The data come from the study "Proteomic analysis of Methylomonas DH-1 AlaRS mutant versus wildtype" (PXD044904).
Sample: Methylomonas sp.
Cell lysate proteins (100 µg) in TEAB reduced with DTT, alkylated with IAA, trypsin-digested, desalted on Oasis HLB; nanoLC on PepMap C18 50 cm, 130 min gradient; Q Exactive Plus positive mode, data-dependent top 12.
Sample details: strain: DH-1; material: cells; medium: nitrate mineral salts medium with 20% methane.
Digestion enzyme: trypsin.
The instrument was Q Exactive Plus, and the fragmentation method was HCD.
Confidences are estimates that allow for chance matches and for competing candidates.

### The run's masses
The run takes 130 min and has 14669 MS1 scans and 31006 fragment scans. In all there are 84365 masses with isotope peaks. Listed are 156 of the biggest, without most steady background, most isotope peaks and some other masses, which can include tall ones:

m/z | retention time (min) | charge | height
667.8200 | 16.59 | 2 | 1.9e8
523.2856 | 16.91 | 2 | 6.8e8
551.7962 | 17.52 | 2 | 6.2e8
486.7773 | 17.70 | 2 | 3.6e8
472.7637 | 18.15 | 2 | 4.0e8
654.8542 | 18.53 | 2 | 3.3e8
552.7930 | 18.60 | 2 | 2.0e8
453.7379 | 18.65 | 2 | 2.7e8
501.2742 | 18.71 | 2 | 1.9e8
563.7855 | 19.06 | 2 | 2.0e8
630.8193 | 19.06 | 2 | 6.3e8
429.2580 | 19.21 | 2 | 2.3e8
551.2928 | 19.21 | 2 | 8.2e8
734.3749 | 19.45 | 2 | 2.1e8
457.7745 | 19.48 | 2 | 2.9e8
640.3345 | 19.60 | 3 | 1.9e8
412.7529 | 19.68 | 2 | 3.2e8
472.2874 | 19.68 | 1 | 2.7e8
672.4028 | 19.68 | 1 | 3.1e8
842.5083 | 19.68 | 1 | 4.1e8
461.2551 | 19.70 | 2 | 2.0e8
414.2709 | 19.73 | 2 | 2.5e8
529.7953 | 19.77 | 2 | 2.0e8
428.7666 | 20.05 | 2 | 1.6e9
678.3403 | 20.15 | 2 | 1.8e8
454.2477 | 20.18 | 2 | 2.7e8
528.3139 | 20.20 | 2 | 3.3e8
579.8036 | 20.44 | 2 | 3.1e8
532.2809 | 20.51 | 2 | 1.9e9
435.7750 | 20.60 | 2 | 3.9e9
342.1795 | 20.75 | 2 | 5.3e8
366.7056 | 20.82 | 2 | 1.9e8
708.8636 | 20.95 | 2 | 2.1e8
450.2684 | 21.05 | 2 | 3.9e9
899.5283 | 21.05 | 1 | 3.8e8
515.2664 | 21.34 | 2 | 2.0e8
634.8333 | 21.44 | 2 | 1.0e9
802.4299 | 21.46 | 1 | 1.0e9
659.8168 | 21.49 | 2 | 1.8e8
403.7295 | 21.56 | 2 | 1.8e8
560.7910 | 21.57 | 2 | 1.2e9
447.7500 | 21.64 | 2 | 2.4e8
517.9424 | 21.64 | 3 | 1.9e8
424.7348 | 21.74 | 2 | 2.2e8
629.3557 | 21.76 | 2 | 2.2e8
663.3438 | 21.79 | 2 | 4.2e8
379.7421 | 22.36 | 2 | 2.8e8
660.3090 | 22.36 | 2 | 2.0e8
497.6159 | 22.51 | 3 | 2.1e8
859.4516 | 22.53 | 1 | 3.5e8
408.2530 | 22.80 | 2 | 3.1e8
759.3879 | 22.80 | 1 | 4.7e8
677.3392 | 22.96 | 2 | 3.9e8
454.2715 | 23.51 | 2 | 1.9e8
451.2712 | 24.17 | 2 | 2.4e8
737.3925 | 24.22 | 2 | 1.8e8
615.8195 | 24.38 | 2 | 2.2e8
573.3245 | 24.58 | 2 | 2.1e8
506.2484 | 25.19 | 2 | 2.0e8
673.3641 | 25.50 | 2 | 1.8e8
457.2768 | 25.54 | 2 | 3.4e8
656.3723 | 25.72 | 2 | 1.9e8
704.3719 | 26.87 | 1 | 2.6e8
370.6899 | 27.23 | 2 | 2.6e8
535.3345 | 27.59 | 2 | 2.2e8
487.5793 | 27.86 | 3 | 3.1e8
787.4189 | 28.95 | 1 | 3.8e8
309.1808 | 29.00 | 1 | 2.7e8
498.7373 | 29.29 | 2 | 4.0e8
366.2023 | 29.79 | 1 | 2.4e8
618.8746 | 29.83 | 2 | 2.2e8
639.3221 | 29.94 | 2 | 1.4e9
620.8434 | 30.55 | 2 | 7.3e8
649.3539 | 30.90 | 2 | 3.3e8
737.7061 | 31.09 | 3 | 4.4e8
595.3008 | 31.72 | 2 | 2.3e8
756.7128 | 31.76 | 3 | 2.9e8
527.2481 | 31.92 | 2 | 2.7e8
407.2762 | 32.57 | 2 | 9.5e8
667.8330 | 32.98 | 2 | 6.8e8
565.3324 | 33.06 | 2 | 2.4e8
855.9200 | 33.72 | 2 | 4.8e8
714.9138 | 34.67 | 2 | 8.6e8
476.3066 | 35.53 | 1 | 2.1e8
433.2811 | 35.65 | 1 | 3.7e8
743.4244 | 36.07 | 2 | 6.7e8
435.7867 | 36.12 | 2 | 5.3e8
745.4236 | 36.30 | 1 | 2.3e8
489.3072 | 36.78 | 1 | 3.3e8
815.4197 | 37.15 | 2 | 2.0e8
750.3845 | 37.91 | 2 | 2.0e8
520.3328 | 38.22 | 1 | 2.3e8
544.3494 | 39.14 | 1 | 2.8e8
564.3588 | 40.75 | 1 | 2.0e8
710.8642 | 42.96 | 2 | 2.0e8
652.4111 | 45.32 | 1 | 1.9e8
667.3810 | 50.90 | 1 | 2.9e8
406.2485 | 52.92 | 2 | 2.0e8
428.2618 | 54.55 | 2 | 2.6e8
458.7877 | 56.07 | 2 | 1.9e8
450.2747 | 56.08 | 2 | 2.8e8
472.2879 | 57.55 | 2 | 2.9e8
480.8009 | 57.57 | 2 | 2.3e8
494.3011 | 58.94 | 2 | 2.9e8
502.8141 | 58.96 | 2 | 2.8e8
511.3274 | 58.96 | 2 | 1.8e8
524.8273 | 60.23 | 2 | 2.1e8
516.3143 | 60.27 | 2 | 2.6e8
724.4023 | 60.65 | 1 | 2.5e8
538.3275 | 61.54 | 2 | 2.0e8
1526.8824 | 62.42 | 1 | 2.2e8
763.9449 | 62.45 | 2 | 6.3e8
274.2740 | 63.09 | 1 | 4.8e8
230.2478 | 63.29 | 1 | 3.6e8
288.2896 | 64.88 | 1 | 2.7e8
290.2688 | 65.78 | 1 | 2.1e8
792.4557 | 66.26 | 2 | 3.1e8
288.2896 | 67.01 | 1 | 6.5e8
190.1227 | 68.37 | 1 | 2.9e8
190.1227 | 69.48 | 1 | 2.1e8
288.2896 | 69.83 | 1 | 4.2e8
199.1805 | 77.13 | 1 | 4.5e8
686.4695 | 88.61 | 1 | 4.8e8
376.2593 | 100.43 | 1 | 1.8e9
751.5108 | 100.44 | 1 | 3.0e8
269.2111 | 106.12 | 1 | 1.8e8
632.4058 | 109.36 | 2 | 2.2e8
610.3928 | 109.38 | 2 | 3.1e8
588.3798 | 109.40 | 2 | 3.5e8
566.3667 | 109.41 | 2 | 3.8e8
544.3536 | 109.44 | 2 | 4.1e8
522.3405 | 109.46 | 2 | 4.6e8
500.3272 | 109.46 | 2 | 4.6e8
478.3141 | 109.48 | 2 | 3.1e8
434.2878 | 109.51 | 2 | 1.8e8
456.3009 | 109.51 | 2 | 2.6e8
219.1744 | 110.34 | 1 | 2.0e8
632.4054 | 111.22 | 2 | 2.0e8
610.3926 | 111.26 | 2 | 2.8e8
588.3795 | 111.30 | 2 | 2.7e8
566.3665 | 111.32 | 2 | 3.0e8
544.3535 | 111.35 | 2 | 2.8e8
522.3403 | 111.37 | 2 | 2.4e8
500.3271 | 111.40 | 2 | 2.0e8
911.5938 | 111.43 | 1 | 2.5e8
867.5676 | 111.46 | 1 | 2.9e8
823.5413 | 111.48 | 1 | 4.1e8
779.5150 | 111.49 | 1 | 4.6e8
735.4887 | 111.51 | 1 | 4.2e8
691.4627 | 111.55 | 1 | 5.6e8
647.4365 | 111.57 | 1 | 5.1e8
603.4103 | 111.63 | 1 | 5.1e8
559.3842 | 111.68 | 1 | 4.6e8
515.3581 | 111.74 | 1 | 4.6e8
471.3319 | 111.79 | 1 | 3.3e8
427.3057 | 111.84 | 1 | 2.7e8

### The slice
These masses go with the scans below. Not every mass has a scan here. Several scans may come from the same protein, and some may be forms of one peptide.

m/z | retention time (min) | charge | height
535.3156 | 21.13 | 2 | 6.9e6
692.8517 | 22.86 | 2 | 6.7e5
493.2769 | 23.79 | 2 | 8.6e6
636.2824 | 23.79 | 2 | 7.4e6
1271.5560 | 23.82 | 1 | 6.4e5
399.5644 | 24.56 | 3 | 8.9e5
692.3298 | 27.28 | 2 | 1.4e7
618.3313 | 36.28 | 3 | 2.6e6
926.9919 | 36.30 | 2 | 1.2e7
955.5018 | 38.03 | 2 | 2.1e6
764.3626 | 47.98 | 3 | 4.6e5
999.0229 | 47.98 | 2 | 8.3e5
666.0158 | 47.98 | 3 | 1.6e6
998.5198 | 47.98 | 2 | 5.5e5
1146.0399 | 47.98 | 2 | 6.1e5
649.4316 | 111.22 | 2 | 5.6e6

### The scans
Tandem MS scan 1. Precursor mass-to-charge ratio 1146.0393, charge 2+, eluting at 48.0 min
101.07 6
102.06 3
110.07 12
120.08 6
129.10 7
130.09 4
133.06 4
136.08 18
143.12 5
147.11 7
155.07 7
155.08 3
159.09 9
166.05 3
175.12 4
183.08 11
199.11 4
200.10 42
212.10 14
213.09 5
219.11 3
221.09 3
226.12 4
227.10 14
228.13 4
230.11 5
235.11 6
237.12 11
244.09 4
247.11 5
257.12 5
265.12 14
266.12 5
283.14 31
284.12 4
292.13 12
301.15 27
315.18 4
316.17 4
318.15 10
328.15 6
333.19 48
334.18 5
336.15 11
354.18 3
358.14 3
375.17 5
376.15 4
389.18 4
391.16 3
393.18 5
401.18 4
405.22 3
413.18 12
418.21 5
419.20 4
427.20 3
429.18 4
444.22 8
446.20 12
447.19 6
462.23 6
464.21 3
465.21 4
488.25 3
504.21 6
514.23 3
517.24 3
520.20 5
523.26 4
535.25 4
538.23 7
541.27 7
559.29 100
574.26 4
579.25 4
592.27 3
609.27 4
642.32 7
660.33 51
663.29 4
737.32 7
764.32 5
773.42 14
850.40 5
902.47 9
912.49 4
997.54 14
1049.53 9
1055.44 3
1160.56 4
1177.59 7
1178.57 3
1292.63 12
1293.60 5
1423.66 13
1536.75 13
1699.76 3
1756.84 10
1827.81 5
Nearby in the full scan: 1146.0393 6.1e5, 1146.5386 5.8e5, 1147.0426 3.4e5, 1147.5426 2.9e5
Sequences that fit:
1. AQTYAGYLMDQFEITPEWK - 99%
Protein: TonB-dependent receptor (A1507_01005, A0A177NBJ1, Methylomonas koyamae)
Fragment ions: immonium Q at 101.07, immonium E at 102.06, immonium F at 120.08, y1-18 at 129.10, y1-17 at 130.09, immonium Y at 136.08, y1 at 147.11, immonium W at 159.09, b2-17 at 183.08, int. TP at 199.11, b2 at 200.10, int. QT-18 at 212.10, int. GY at 221.09, int. PE at 227.10, int. QT at 230.11, int. YA at 235.11, int. TY-28 at 237.12, int. DQ at 244.09, int. TY-18 at 247.11, int. TY at 265.12, b3-18 at 283.14, b3-17 at 284.12, int. YAG at 292.13, b3 at 301.15, y2-18 at 315.18, y2-17 at 316.17, int. TYA-18 at 318.15, int. TPE at 328.15, y2 at 333.19, int. GYL at 334.18, int. TYA at 336.15, int. QTY-18 at 375.17, int. DQF at 391.16, int. QTY at 393.18, int. AGYL at 405.22, int. PEW at 413.18, y3-18 at 444.22, b4-18 at 446.20, b4-17 at 447.19, y3 at 462.23, b4 at 464.21, int. TPEW at 514.23, b5-18 at 517.24, int. DQFE at 520.20, b5 at 535.25, y4-18 at 541.27, y4 at 559.29, b6-18 at 574.26, b6 at 592.27, y5-18 at 642.32, y5 at 660.33, b7-18 at 737.32, y6 at 773.42, y13(2+) at 850.40, y7 at 902.47, y8 at 1049.53, y9-17 at 1160.56, y9 at 1177.59, y10 at 1292.63, y11 at 1423.66, y12 at 1536.75, y14 at 1756.84

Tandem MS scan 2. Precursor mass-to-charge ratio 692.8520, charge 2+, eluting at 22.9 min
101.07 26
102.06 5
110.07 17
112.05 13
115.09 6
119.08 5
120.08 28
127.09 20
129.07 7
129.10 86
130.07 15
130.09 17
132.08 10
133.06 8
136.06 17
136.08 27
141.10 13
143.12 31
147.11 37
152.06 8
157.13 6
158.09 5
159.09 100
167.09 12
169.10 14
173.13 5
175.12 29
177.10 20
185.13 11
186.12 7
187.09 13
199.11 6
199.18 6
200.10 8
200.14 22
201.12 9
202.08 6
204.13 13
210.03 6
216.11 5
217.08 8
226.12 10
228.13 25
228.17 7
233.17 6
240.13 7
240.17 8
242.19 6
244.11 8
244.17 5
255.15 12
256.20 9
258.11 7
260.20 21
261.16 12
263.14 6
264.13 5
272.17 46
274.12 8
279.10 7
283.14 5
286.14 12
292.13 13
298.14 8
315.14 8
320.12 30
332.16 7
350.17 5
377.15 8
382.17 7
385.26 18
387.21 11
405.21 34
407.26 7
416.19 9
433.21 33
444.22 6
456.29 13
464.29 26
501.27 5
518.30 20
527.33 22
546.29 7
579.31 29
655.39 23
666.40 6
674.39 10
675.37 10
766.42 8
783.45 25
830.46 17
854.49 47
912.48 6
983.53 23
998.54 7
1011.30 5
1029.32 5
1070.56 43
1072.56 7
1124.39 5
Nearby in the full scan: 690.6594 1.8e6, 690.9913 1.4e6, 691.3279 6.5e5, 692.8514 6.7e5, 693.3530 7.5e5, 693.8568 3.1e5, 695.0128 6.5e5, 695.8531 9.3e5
Sequences that fit:
1. AGWSEAQQAALPR - 99%
Protein: ABC transporter permease (A1507_11380, A0A177NH56, Methylomonas koyamae)
Fragment ions: a2 at 101.07, immonium E at 102.06, b2 at 129.07, y1-17 at 158.09, immonium W at 159.09, y1 at 175.12, y2-17 at 255.15, y2 at 272.17, b3 at 315.14, y3 at 385.26, y4 at 456.29, y5 at 527.33, y6 at 655.39, y7-17 at 766.42, y7 at 783.45, y8 at 854.49, y9 at 983.53, y10 at 1070.56

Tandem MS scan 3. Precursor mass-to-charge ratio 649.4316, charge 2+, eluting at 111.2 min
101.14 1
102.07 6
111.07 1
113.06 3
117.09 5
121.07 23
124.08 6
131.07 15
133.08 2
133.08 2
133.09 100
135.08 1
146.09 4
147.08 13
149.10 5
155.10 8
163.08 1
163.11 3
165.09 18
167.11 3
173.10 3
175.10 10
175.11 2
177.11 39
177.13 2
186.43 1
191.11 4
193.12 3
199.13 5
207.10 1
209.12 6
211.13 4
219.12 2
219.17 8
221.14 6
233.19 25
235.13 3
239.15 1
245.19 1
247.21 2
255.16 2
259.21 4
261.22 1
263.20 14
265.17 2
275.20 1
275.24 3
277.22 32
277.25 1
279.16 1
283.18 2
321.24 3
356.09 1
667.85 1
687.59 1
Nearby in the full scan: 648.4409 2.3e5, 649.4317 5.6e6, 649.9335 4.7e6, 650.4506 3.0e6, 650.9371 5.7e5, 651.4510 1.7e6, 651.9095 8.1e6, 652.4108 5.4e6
Sequences that fit: unidentified

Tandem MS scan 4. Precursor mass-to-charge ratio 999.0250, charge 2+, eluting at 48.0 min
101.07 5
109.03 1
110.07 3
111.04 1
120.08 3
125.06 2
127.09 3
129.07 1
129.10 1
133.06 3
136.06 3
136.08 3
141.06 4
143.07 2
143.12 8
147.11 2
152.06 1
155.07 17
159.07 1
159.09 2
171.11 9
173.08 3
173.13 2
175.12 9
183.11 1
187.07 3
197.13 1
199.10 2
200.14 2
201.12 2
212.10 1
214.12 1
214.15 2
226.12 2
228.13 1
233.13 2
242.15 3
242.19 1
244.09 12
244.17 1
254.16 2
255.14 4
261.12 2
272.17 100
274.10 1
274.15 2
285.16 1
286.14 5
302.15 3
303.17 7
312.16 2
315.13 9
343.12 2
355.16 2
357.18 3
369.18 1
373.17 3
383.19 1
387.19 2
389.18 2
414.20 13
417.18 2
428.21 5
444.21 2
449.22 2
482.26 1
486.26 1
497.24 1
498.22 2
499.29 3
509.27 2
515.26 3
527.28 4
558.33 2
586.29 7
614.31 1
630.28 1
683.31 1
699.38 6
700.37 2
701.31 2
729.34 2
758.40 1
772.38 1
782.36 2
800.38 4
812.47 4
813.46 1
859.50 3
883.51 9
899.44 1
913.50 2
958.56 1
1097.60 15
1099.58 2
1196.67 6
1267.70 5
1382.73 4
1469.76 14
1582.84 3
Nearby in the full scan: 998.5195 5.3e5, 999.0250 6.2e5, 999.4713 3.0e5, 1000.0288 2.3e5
Sequences that fit:
1. VADQISDAVVDALLAQDPR via the M+1 peak - 99%
Protein: S-adenosylmethionine synthase (metK, A0A177NAX8, Methylomonas koyamae)
Fragment ions: immonium Q at 101.07, a2 at 143.12, b2 at 171.11, int. IS-28 at 173.13, y1 at 175.12, int. IS-18 at 183.11, int. AD at 187.07, int. IS at 201.12, int. QI-28 at 214.15, int. QI at 242.15, int. DQ at 244.09, y2-18 at 254.16, y2-17 at 255.14, y2 at 272.17, int. SDA at 274.10, b3 at 286.14, int. ADQ at 315.13, int. DQI at 357.18, int. SDAV at 373.17, y3 at 387.19, b4 at 414.20, int. ADQI at 428.21, int. DQIS at 444.21, a5 at 499.29, b5-18 at 509.27, y4 at 515.26, b5 at 527.28, y5 at 586.29, b6 at 614.31, y6 at 699.38, b7 at 729.34, a8 at 772.38, b8-18 at 782.36, b8 at 800.38, y7 at 812.47, y8 at 883.51, b9 at 899.44, y10 at 1097.60, y11 at 1196.67, y12 at 1267.70, y13 at 1382.73, y14 at 1469.76, y15 at 1582.84

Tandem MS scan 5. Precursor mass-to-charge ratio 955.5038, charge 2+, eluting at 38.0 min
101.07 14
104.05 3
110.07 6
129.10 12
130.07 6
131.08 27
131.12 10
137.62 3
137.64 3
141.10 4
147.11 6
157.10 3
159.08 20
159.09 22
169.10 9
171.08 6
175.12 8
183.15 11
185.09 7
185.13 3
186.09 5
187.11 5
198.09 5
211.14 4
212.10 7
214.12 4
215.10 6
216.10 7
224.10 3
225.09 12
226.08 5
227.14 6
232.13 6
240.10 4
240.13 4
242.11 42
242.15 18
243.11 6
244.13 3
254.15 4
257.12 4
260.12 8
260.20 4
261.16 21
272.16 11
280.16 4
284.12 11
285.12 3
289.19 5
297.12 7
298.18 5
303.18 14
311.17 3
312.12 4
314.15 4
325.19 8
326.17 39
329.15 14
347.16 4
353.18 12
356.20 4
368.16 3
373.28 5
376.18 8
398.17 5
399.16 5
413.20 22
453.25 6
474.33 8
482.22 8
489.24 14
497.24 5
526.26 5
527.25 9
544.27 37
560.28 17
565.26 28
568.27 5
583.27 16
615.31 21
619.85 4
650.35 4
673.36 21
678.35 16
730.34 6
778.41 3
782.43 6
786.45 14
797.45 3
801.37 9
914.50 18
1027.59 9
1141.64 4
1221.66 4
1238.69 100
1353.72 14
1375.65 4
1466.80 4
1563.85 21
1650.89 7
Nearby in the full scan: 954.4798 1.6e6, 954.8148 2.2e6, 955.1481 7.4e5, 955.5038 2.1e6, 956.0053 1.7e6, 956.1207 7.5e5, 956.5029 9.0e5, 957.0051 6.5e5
Sequences that fit:
1. [Carbamidomethyl]-TTSPLDPNLQILAGEQR - 90%
Protein: TonB-dependent receptor (A1507_01005, A0A177NBJ1, Methylomonas koyamae)
Fragment ions: immonium Q at 101.07, a1 at 131.08, b1 at 159.08, y1 at 175.12, a2 at 232.13, b2-18 at 242.11, int. LAG at 242.15, b2 at 260.12, int. SPL-18 at 280.16, int. SPL at 298.18, y2 at 303.18, int. PNL at 325.19, int. PLD at 326.17, b3-18 at 329.15, b3 at 347.16, int. SPLD at 413.20, int. PNLQ at 453.25, y4 at 489.24, y5 at 560.28, y11(2+) at 619.85, int. PLDPNL at 650.35, y6 at 673.36, y14(2+) at 782.43, y7 at 786.45, y8 at 914.50, y9 at 1027.59, y10 at 1141.64, y11-17 at 1221.66, y11 at 1238.69, y12 at 1353.72, y13 at 1466.80, y14 at 1563.85, y15 at 1650.89

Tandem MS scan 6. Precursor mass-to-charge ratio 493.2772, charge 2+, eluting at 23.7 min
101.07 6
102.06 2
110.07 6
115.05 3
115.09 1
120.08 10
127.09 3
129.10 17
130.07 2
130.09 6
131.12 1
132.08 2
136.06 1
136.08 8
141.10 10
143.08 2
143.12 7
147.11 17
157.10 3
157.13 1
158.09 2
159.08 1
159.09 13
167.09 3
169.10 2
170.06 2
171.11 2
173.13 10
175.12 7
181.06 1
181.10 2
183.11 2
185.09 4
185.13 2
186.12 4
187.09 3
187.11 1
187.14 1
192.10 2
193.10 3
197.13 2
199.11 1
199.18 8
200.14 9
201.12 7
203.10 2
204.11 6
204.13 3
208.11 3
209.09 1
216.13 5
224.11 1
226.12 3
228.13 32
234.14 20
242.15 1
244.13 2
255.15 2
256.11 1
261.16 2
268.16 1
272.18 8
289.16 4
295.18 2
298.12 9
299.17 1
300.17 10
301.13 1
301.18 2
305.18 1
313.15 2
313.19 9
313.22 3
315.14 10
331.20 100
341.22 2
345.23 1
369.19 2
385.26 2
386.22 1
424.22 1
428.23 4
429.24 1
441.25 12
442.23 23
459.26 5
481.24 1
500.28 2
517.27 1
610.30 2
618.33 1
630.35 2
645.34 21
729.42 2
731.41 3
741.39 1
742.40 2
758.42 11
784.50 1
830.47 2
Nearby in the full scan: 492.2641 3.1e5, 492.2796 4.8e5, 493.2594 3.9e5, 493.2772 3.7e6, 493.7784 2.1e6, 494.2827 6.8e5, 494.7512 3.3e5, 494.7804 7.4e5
Sequences that fit:
1. GGIIWQPSK - 50%
2. GGLIWQPSK - 50%
Mass alone cannot separate the I and L versions.
Protein: TonB-dependent receptor (A1507_01005, A0A177NBJ1, Methylomonas koyamae)
Fragment ions (top candidate): immonium Q at 101.07, b2 at 115.05, y1-18 at 129.10, y1-17 at 130.09, int. GI-28 at 143.12, y1 at 147.11, int. PS-28 at 157.10, immonium W at 159.09, int. GI at 171.11, int. PS at 185.09, a3 at 200.14, y2-18 at 216.13, int. QP at 226.12, b3 at 228.13, y2 at 234.14, int. IW-28 at 272.18, int. IW at 300.17, int. QPS at 313.15, y3-18 at 313.19, a4 at 313.22, int. WQ at 315.14, y3 at 331.20, b4 at 341.22, int. IWQ at 428.23, y4-18 at 441.25, y4-17 at 442.23, y4 at 459.26, y5 at 645.34, y6-17 at 741.39, y6 at 758.42

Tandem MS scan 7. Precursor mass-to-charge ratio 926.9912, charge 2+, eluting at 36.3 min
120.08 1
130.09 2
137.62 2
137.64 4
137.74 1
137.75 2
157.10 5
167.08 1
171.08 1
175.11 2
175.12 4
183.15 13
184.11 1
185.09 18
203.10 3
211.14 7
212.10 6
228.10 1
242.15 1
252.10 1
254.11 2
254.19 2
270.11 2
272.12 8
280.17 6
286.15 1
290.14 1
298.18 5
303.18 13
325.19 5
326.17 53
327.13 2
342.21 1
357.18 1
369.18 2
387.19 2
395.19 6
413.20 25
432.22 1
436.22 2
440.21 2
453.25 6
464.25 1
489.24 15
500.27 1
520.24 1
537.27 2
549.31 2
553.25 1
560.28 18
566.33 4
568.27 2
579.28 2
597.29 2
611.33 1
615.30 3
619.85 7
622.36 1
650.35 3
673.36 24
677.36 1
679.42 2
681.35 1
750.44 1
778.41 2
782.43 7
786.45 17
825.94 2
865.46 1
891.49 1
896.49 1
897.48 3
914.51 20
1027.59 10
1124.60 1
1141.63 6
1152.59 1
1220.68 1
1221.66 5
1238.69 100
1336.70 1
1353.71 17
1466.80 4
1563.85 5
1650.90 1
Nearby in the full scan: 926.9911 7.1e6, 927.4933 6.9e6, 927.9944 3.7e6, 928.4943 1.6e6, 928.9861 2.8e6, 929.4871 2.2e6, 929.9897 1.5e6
Relative to scan 5, this peptide measures about 57.03 Da lighter. Shared peaks include that scan's y10, y11, y11(2+), y12, y13, y14, y14(2+) and y15. Shifted by that mass: scan 5's b2 to 203.10, b3 to 290.14.
Sequences that fit:
1. TTSPLDPNLQILAGEQR - 99%
Protein: TonB-dependent receptor (A1507_01005, A0A177NBJ1, Methylomonas koyamae)
Fragment ions: a2 at 175.11, y1 at 175.12, int. PL-28 at 183.15, int. PN-28 at 184.11, b2-18 at 185.09, b2 at 203.10, int. PL at 211.14, int. PN at 212.10, int. LQ at 242.15, b3-18 at 272.12, int. SPL-18 at 280.17, y2-17 at 286.15, b3 at 290.14, int. SPL at 298.18, y2 at 303.18, int. PNL at 325.19, int. PLD at 326.17, int. DPN at 327.13, b4-18 at 369.18, b4 at 387.19, int. SPLD at 413.20, y3 at 432.22, int. LDPN at 440.21, int. PNLQ at 453.25, y4 at 489.24, b5 at 500.27, int. PLDPN at 537.27, y5 at 560.28, int. PNLQI at 566.33, b6-18 at 597.29, y11-17(2+) at 611.33, b6 at 615.30, y11(2+) at 619.85, int. PLDPNL at 650.35, y6 at 673.36, y12(2+) at 677.36, int. PNLQIL at 679.42, y14(2+) at 782.43, y7 at 786.45, y15(2+) at 825.94, y8-18 at 896.49, y8-17 at 897.48, y8 at 914.51, y9 at 1027.59, y10-17 at 1124.60, y10 at 1141.63, y11-18 at 1220.68, y11-17 at 1221.66, y11 at 1238.69, y12-17 at 1336.70, y12 at 1353.71, y13 at 1466.80, y14 at 1563.85, y15 at 1650.90

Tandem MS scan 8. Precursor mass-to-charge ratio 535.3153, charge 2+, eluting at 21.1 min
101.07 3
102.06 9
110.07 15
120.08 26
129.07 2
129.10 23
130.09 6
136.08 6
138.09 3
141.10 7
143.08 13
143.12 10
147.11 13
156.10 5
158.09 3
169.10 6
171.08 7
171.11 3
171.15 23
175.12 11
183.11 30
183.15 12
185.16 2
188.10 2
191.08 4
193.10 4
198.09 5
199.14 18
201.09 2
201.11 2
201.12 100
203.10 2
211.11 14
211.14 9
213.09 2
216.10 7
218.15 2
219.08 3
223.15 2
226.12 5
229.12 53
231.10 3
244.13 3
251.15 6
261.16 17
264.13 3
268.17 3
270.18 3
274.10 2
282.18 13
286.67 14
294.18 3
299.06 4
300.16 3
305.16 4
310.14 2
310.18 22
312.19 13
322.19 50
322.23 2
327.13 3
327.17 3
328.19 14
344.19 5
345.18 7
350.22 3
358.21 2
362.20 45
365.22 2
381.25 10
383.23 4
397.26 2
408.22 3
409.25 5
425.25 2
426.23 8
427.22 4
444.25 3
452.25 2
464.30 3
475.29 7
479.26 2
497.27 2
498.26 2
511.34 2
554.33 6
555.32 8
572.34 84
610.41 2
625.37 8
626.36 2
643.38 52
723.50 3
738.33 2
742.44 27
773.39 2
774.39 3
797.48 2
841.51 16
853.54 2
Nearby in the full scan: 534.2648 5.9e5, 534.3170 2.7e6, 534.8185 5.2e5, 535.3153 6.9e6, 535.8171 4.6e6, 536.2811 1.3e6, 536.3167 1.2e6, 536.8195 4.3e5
Sequences that fit:
1. EVVVAPITNK - 99%
Protein: NADH dehydrogenase (A1507_15000, A0A177N9A0, Methylomonas koyamae)
Fragment ions: a1 at 102.06, y1-18 at 129.10, y1-17 at 130.09, int. AP-28 at 141.10, int. VA-28 at 143.12, y1 at 147.11, int. AP at 169.10, int. VA at 171.11, int. VV-28 at 171.15, int. PI-28 at 183.15, int. TN-28 at 188.10, int. TN-18 at 198.09, int. VV at 199.14, a2 at 201.12, b2-18 at 211.11, int. PI at 211.14, int. TN at 216.10, b2 at 229.12, y2-17 at 244.13, y2 at 261.16, int. VAP at 268.17, int. VVA at 270.18, int. API at 282.18, y5(2+) at 286.67, int. PIT-18 at 294.18, b3-18 at 310.18, int. PIT at 312.19, b3 at 328.19, y3-18 at 344.19, y3-17 at 345.18, y3 at 362.20, int. VAPI at 381.25, int. APIT at 383.23, int. PITN at 426.23, y4 at 475.29, y5-18 at 554.33, y5-17 at 555.32, y5 at 572.34, y6-18 at 625.37, y6 at 643.38, y7 at 742.44, y8 at 841.51

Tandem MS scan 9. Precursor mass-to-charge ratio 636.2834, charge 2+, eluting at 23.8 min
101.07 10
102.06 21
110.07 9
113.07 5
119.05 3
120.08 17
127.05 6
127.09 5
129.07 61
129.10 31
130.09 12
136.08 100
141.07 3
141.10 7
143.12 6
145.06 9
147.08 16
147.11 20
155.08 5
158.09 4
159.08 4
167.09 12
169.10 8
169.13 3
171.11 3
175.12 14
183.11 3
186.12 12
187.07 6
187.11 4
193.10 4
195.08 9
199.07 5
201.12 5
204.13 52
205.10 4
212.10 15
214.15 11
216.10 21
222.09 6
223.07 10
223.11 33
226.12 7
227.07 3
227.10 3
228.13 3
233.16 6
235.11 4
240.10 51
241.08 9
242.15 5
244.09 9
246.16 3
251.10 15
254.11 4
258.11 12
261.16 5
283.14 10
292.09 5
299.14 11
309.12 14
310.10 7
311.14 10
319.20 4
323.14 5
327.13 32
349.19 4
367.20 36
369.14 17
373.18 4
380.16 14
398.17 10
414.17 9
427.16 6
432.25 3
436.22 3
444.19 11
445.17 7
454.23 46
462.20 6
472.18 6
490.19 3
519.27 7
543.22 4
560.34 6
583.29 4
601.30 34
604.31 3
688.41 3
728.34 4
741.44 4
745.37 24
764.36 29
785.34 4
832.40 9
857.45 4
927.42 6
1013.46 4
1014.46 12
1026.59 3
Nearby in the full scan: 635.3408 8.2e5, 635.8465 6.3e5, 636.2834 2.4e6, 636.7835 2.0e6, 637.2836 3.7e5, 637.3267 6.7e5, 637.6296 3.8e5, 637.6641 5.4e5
Sequences that fit:
1. EQSYYFSYGK - 99%
Protein: TonB-dependent receptor (A1507_01005, A0A177NBJ1, Methylomonas koyamae)
Fragment ions: immonium Q at 101.07, a1 at 102.06, immonium F at 120.08, y1-18 at 129.10, y1-17 at 130.09, immonium Y at 136.08, y1 at 147.11, y2-18 at 186.12, y2-17 at 187.11, y2 at 204.13, int. QS at 216.10, int. SY-28 at 223.11, int. FS at 235.11, b2-18 at 240.10, b2-17 at 241.08, int. SY at 251.10, b2 at 258.11, int. YF-28 at 283.14, int. YF at 311.14, b3-18 at 327.13, y3-18 at 349.19, y3 at 367.20, int. YFS-18 at 380.16, int. YFS at 398.17, int. SYY at 414.17, y4-18 at 436.22, y4 at 454.23, b4-18 at 490.19, y5-18 at 583.29, y5 at 601.30, y6 at 764.36, y7 at 927.42, y8 at 1014.46

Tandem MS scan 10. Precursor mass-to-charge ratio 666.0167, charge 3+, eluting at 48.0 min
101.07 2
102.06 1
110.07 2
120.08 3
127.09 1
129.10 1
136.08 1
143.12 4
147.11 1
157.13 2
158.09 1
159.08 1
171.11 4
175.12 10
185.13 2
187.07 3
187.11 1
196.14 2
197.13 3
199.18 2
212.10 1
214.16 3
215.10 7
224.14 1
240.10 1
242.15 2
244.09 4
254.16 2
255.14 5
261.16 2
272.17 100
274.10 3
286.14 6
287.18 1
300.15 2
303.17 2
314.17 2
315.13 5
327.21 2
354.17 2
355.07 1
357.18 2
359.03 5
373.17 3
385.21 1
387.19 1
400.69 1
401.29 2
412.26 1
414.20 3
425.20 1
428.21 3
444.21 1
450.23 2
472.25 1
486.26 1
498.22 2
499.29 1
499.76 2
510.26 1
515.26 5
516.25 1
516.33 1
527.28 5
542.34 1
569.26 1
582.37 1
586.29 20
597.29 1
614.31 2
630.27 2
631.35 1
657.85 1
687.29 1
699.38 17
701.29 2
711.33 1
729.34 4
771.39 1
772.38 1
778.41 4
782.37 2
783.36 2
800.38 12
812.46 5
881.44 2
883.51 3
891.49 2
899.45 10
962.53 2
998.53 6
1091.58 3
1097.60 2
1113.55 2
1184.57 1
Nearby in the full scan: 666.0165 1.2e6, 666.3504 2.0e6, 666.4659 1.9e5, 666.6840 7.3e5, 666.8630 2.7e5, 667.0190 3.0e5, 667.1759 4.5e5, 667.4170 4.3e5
Sequences that fit:
1. VADQISDAVVDALLAQDPR - 99%
Protein: S-adenosylmethionine synthase (metK, A0A177NAX8, Methylomonas koyamae)
Fragment ions: immonium Q at 101.07, a2 at 143.12, int. AL-28 at 157.13, y1-17 at 158.09, int. AD-28 at 159.08, b2 at 171.11, y1 at 175.12, int. AL at 185.13, int. AD at 187.07, int. VD-28 at 187.11, int. VD at 215.10, int. DQ at 244.09, y2-18 at 254.16, y2-17 at 255.14, y2 at 272.17, int. SDA at 274.10, b3 at 286.14, int. DAL at 300.15, int. VVD at 314.17, int. ADQ at 315.13, int. DQI at 357.18, int. SDAV at 373.17, int. DAVV at 385.21, b4 at 414.20, int. ADQI at 428.21, int. DQIS at 444.21, a5 at 499.29, y9(2+) at 499.76, b5-17 at 510.26, y4 at 515.26, b5 at 527.28, y5 at 586.29, b6-17 at 597.29, b6 at 614.31, y6 at 699.38, b7-18 at 711.33, b7 at 729.34, a8 at 772.38, b8-18 at 782.37, b8-17 at 783.36, b8 at 800.38, y7 at 812.46, b9-18 at 881.44, y8 at 883.51, b9 at 899.45, prec(2+) at 998.53, y10 at 1097.60, b11 at 1113.55, b12 at 1184.57
Likely interfering peptide: QLEALFDDLLR (2+, m/z 666.86): b2 at 242.15, y3 at 401.29, y6 at 778.41, y7 at 891.49, y8 at 962.53, y9 at 1091.58

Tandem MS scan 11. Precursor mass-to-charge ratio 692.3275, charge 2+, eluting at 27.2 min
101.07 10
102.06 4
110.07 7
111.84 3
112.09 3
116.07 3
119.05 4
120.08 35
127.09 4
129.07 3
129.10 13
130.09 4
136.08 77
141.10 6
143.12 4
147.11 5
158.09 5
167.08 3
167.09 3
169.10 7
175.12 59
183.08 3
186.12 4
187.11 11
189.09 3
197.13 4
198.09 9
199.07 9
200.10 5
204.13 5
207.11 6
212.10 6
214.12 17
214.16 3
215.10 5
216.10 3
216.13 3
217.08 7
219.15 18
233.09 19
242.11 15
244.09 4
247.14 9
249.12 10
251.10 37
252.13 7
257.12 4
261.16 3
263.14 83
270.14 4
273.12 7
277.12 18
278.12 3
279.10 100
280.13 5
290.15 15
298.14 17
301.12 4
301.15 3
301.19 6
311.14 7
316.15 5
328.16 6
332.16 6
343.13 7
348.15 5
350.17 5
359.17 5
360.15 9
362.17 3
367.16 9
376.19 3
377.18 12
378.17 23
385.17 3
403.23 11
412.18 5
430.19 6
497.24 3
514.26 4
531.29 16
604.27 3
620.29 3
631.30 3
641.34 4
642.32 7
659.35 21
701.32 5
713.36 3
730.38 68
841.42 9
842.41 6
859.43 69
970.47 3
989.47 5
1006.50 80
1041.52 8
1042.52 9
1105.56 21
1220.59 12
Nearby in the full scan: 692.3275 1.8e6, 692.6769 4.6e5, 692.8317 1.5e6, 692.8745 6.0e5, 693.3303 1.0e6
Sequences that fit:
1. YDVFEAQQIDR - 99%
Protein: TonB-dependent receptor (A1507_01005, A0A177NBJ1, Methylomonas koyamae)
Fragment ions: immonium Q at 101.07, immonium E at 102.06, immonium R-17 at 112.09, immonium F at 120.08, immonium Y at 136.08, y1-17 at 158.09, y1 at 175.12, int. DV-28 at 187.11, int. AQ at 200.10, int. DV at 215.10, int. VF-28 at 219.15, int. VF at 247.14, int. FE-28 at 249.12, a2 at 251.10, int. QQ at 257.12, y2-17 at 273.12, int. FE at 277.12, b2 at 279.10, y2 at 290.15, int. AQQ at 328.16, int. FEA at 348.15, a3 at 350.17, b3-18 at 360.15, int. DVF at 362.17, int. VFE at 376.19, b3 at 378.17, y3 at 403.23, y4-17 at 514.26, y4 at 531.29, y5-18 at 641.34, y5-17 at 642.32, y5 at 659.35, y6-17 at 713.36, y6 at 730.38, y7-18 at 841.42, y7-17 at 842.41, y7 at 859.43, y8-17 at 989.47, y8 at 1006.50, y9 at 1105.56, y10 at 1220.59

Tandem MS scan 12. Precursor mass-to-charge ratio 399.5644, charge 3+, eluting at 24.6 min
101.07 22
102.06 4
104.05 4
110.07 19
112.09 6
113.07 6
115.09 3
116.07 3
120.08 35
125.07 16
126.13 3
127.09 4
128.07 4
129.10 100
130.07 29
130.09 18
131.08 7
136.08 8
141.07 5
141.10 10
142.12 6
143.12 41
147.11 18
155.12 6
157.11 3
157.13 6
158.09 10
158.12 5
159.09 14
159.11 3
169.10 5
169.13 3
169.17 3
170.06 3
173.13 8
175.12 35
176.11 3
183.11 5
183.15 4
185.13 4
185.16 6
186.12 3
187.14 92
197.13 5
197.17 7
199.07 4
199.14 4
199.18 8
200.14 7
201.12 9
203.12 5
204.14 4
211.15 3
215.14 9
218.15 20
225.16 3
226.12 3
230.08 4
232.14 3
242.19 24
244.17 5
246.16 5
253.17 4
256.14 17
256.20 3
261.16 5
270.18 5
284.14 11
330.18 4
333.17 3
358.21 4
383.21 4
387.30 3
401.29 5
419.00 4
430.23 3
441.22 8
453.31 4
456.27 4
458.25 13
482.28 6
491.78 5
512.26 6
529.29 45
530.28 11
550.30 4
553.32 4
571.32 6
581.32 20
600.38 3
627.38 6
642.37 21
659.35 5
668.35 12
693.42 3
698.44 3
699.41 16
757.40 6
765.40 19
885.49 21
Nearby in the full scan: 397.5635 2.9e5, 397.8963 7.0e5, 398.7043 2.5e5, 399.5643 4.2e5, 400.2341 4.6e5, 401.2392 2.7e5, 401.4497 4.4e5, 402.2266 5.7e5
Sequences that fit:
1. TLPWLRPDAK - 99%
Protein: S-adenosylmethionine synthase (metK, A0A177NAX8, Methylomonas koyamae)
Fragment ions: immonium R-17 at 112.09, y1-18 at 129.10, y1-17 at 130.09, y1 at 147.11, immonium W at 159.09, a2 at 187.14, b2-18 at 197.13, y2-18 at 200.14, y2-17 at 201.12, b2 at 215.14, y2 at 218.15, y3 at 333.17, y4 at 430.23, int. WLR at 456.27, int. LRPD at 482.28, y8(2+) at 491.78, int. PWLR at 553.32, y6 at 699.41, int. PWLRPD at 765.40, y7 at 885.49

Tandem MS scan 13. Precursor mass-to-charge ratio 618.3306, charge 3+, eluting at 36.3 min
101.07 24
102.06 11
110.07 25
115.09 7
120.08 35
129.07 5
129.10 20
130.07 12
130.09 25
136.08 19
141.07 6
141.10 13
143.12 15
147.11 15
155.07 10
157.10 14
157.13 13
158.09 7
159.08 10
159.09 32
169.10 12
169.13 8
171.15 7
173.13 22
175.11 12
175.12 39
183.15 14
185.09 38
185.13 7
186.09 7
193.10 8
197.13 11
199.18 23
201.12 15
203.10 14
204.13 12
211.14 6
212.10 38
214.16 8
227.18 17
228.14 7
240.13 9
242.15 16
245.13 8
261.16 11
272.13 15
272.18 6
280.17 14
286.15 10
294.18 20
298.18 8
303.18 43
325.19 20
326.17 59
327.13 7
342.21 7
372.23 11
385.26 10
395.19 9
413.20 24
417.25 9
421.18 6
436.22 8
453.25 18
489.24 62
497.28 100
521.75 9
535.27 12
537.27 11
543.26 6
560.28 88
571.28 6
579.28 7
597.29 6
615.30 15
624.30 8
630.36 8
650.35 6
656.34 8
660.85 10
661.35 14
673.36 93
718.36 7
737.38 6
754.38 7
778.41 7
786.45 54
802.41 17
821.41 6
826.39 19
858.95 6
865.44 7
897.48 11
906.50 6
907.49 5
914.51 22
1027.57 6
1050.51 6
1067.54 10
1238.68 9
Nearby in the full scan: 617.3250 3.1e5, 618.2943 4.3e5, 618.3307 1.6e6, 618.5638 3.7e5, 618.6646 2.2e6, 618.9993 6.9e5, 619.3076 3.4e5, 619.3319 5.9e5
The same neutral mass as scan 7, in a different charge state and at about the same time. Shared peaks include that scan's y1, y2, y4, y5, y6, y7, y8 and y11.
Sequences that fit:
1. TTSPLDPNLQILAGEQR - 99%
Protein: TonB-dependent receptor (A1507_01005, A0A177NBJ1, Methylomonas koyamae)
Fragment ions: immonium Q at 101.07, immonium E at 102.06, y1-17 at 158.09, a2 at 175.11, y1 at 175.12, b2-18 at 185.09, b2 at 203.10, int. LAG at 242.15, b3-18 at 272.13, int. SPL-18 at 280.17, y2-17 at 286.15, int. SPL at 298.18, y2 at 303.18, int. PNL at 325.19, int. PLD at 326.17, int. DPN at 327.13, int. SPLD at 413.20, int. PNLQ at 453.25, y4 at 489.24, int. PLDPN at 537.27, y5-17 at 543.26, y5 at 560.28, b6-18 at 597.29, b6 at 615.30, int. PLDPNL at 650.35, y6-17 at 656.34, y6 at 673.36, y7 at 786.45, b8 at 826.39, y8-17 at 897.48, y8 at 914.51, b10-17 at 1050.51, b10 at 1067.54, y11 at 1238.68

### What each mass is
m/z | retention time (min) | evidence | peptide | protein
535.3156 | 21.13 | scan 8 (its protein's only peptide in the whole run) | EVVVAPITNK | NADH dehydrogenase (A0A177N9A0) (rests on one peptide)
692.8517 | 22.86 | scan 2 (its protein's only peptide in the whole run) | AGWSEAQQAALPR | ABC transporter permease (A0A177NH56) (rests on one peptide)
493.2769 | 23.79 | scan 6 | GGIIWQPSK (I or L uncertain) | TonB-dependent receptor (A0A177NBJ1)
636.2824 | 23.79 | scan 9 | EQSYYFSYGK | TonB-dependent receptor (A0A177NBJ1)
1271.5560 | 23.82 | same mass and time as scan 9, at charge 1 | EQSYYFSYGK | TonB-dependent receptor (A0A177NBJ1)
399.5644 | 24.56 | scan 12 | TLPWLRPDAK | metK
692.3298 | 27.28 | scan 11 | YDVFEAQQIDR | TonB-dependent receptor (A0A177NBJ1)
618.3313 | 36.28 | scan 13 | TTSPLDPNLQILAGEQR | TonB-dependent receptor (A0A177NBJ1)
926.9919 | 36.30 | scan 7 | TTSPLDPNLQILAGEQR | TonB-dependent receptor (A0A177NBJ1)
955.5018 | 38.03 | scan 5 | [Carbamidomethyl]-TTSPLDPNLQILAGEQR | TonB-dependent receptor (A0A177NBJ1)
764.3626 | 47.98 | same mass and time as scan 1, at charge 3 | AQTYAGYLMDQFEITPEWK | TonB-dependent receptor (A0A177NBJ1)
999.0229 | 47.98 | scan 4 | VADQISDAVVDALLAQDPR via the M+1 peak | metK
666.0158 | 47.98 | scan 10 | VADQISDAVVDALLAQDPR | metK
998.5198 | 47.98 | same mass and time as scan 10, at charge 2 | VADQISDAVVDALLAQDPR | metK
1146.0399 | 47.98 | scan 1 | AQTYAGYLMDQFEITPEWK | TonB-dependent receptor (A0A177NBJ1)
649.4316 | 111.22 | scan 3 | unknown | -

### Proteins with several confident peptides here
- Scans 1, 5, 6, 7, 9, 11 and 13: 5 peptides of TonB-dependent receptor (A1507_01005, A0A177NBJ1, Methylomonas koyamae). These scans cover residues 438-456, 463-473, 490-508 and 563-579 of its 729 residues.
- Scans 4, 10 and 12: 2 peptides of S-adenosylmethionine synthase (metK, A0A177NAX8, Methylomonas koyamae). These scans cover residues 20-38 and 158-167 of its 386 residues.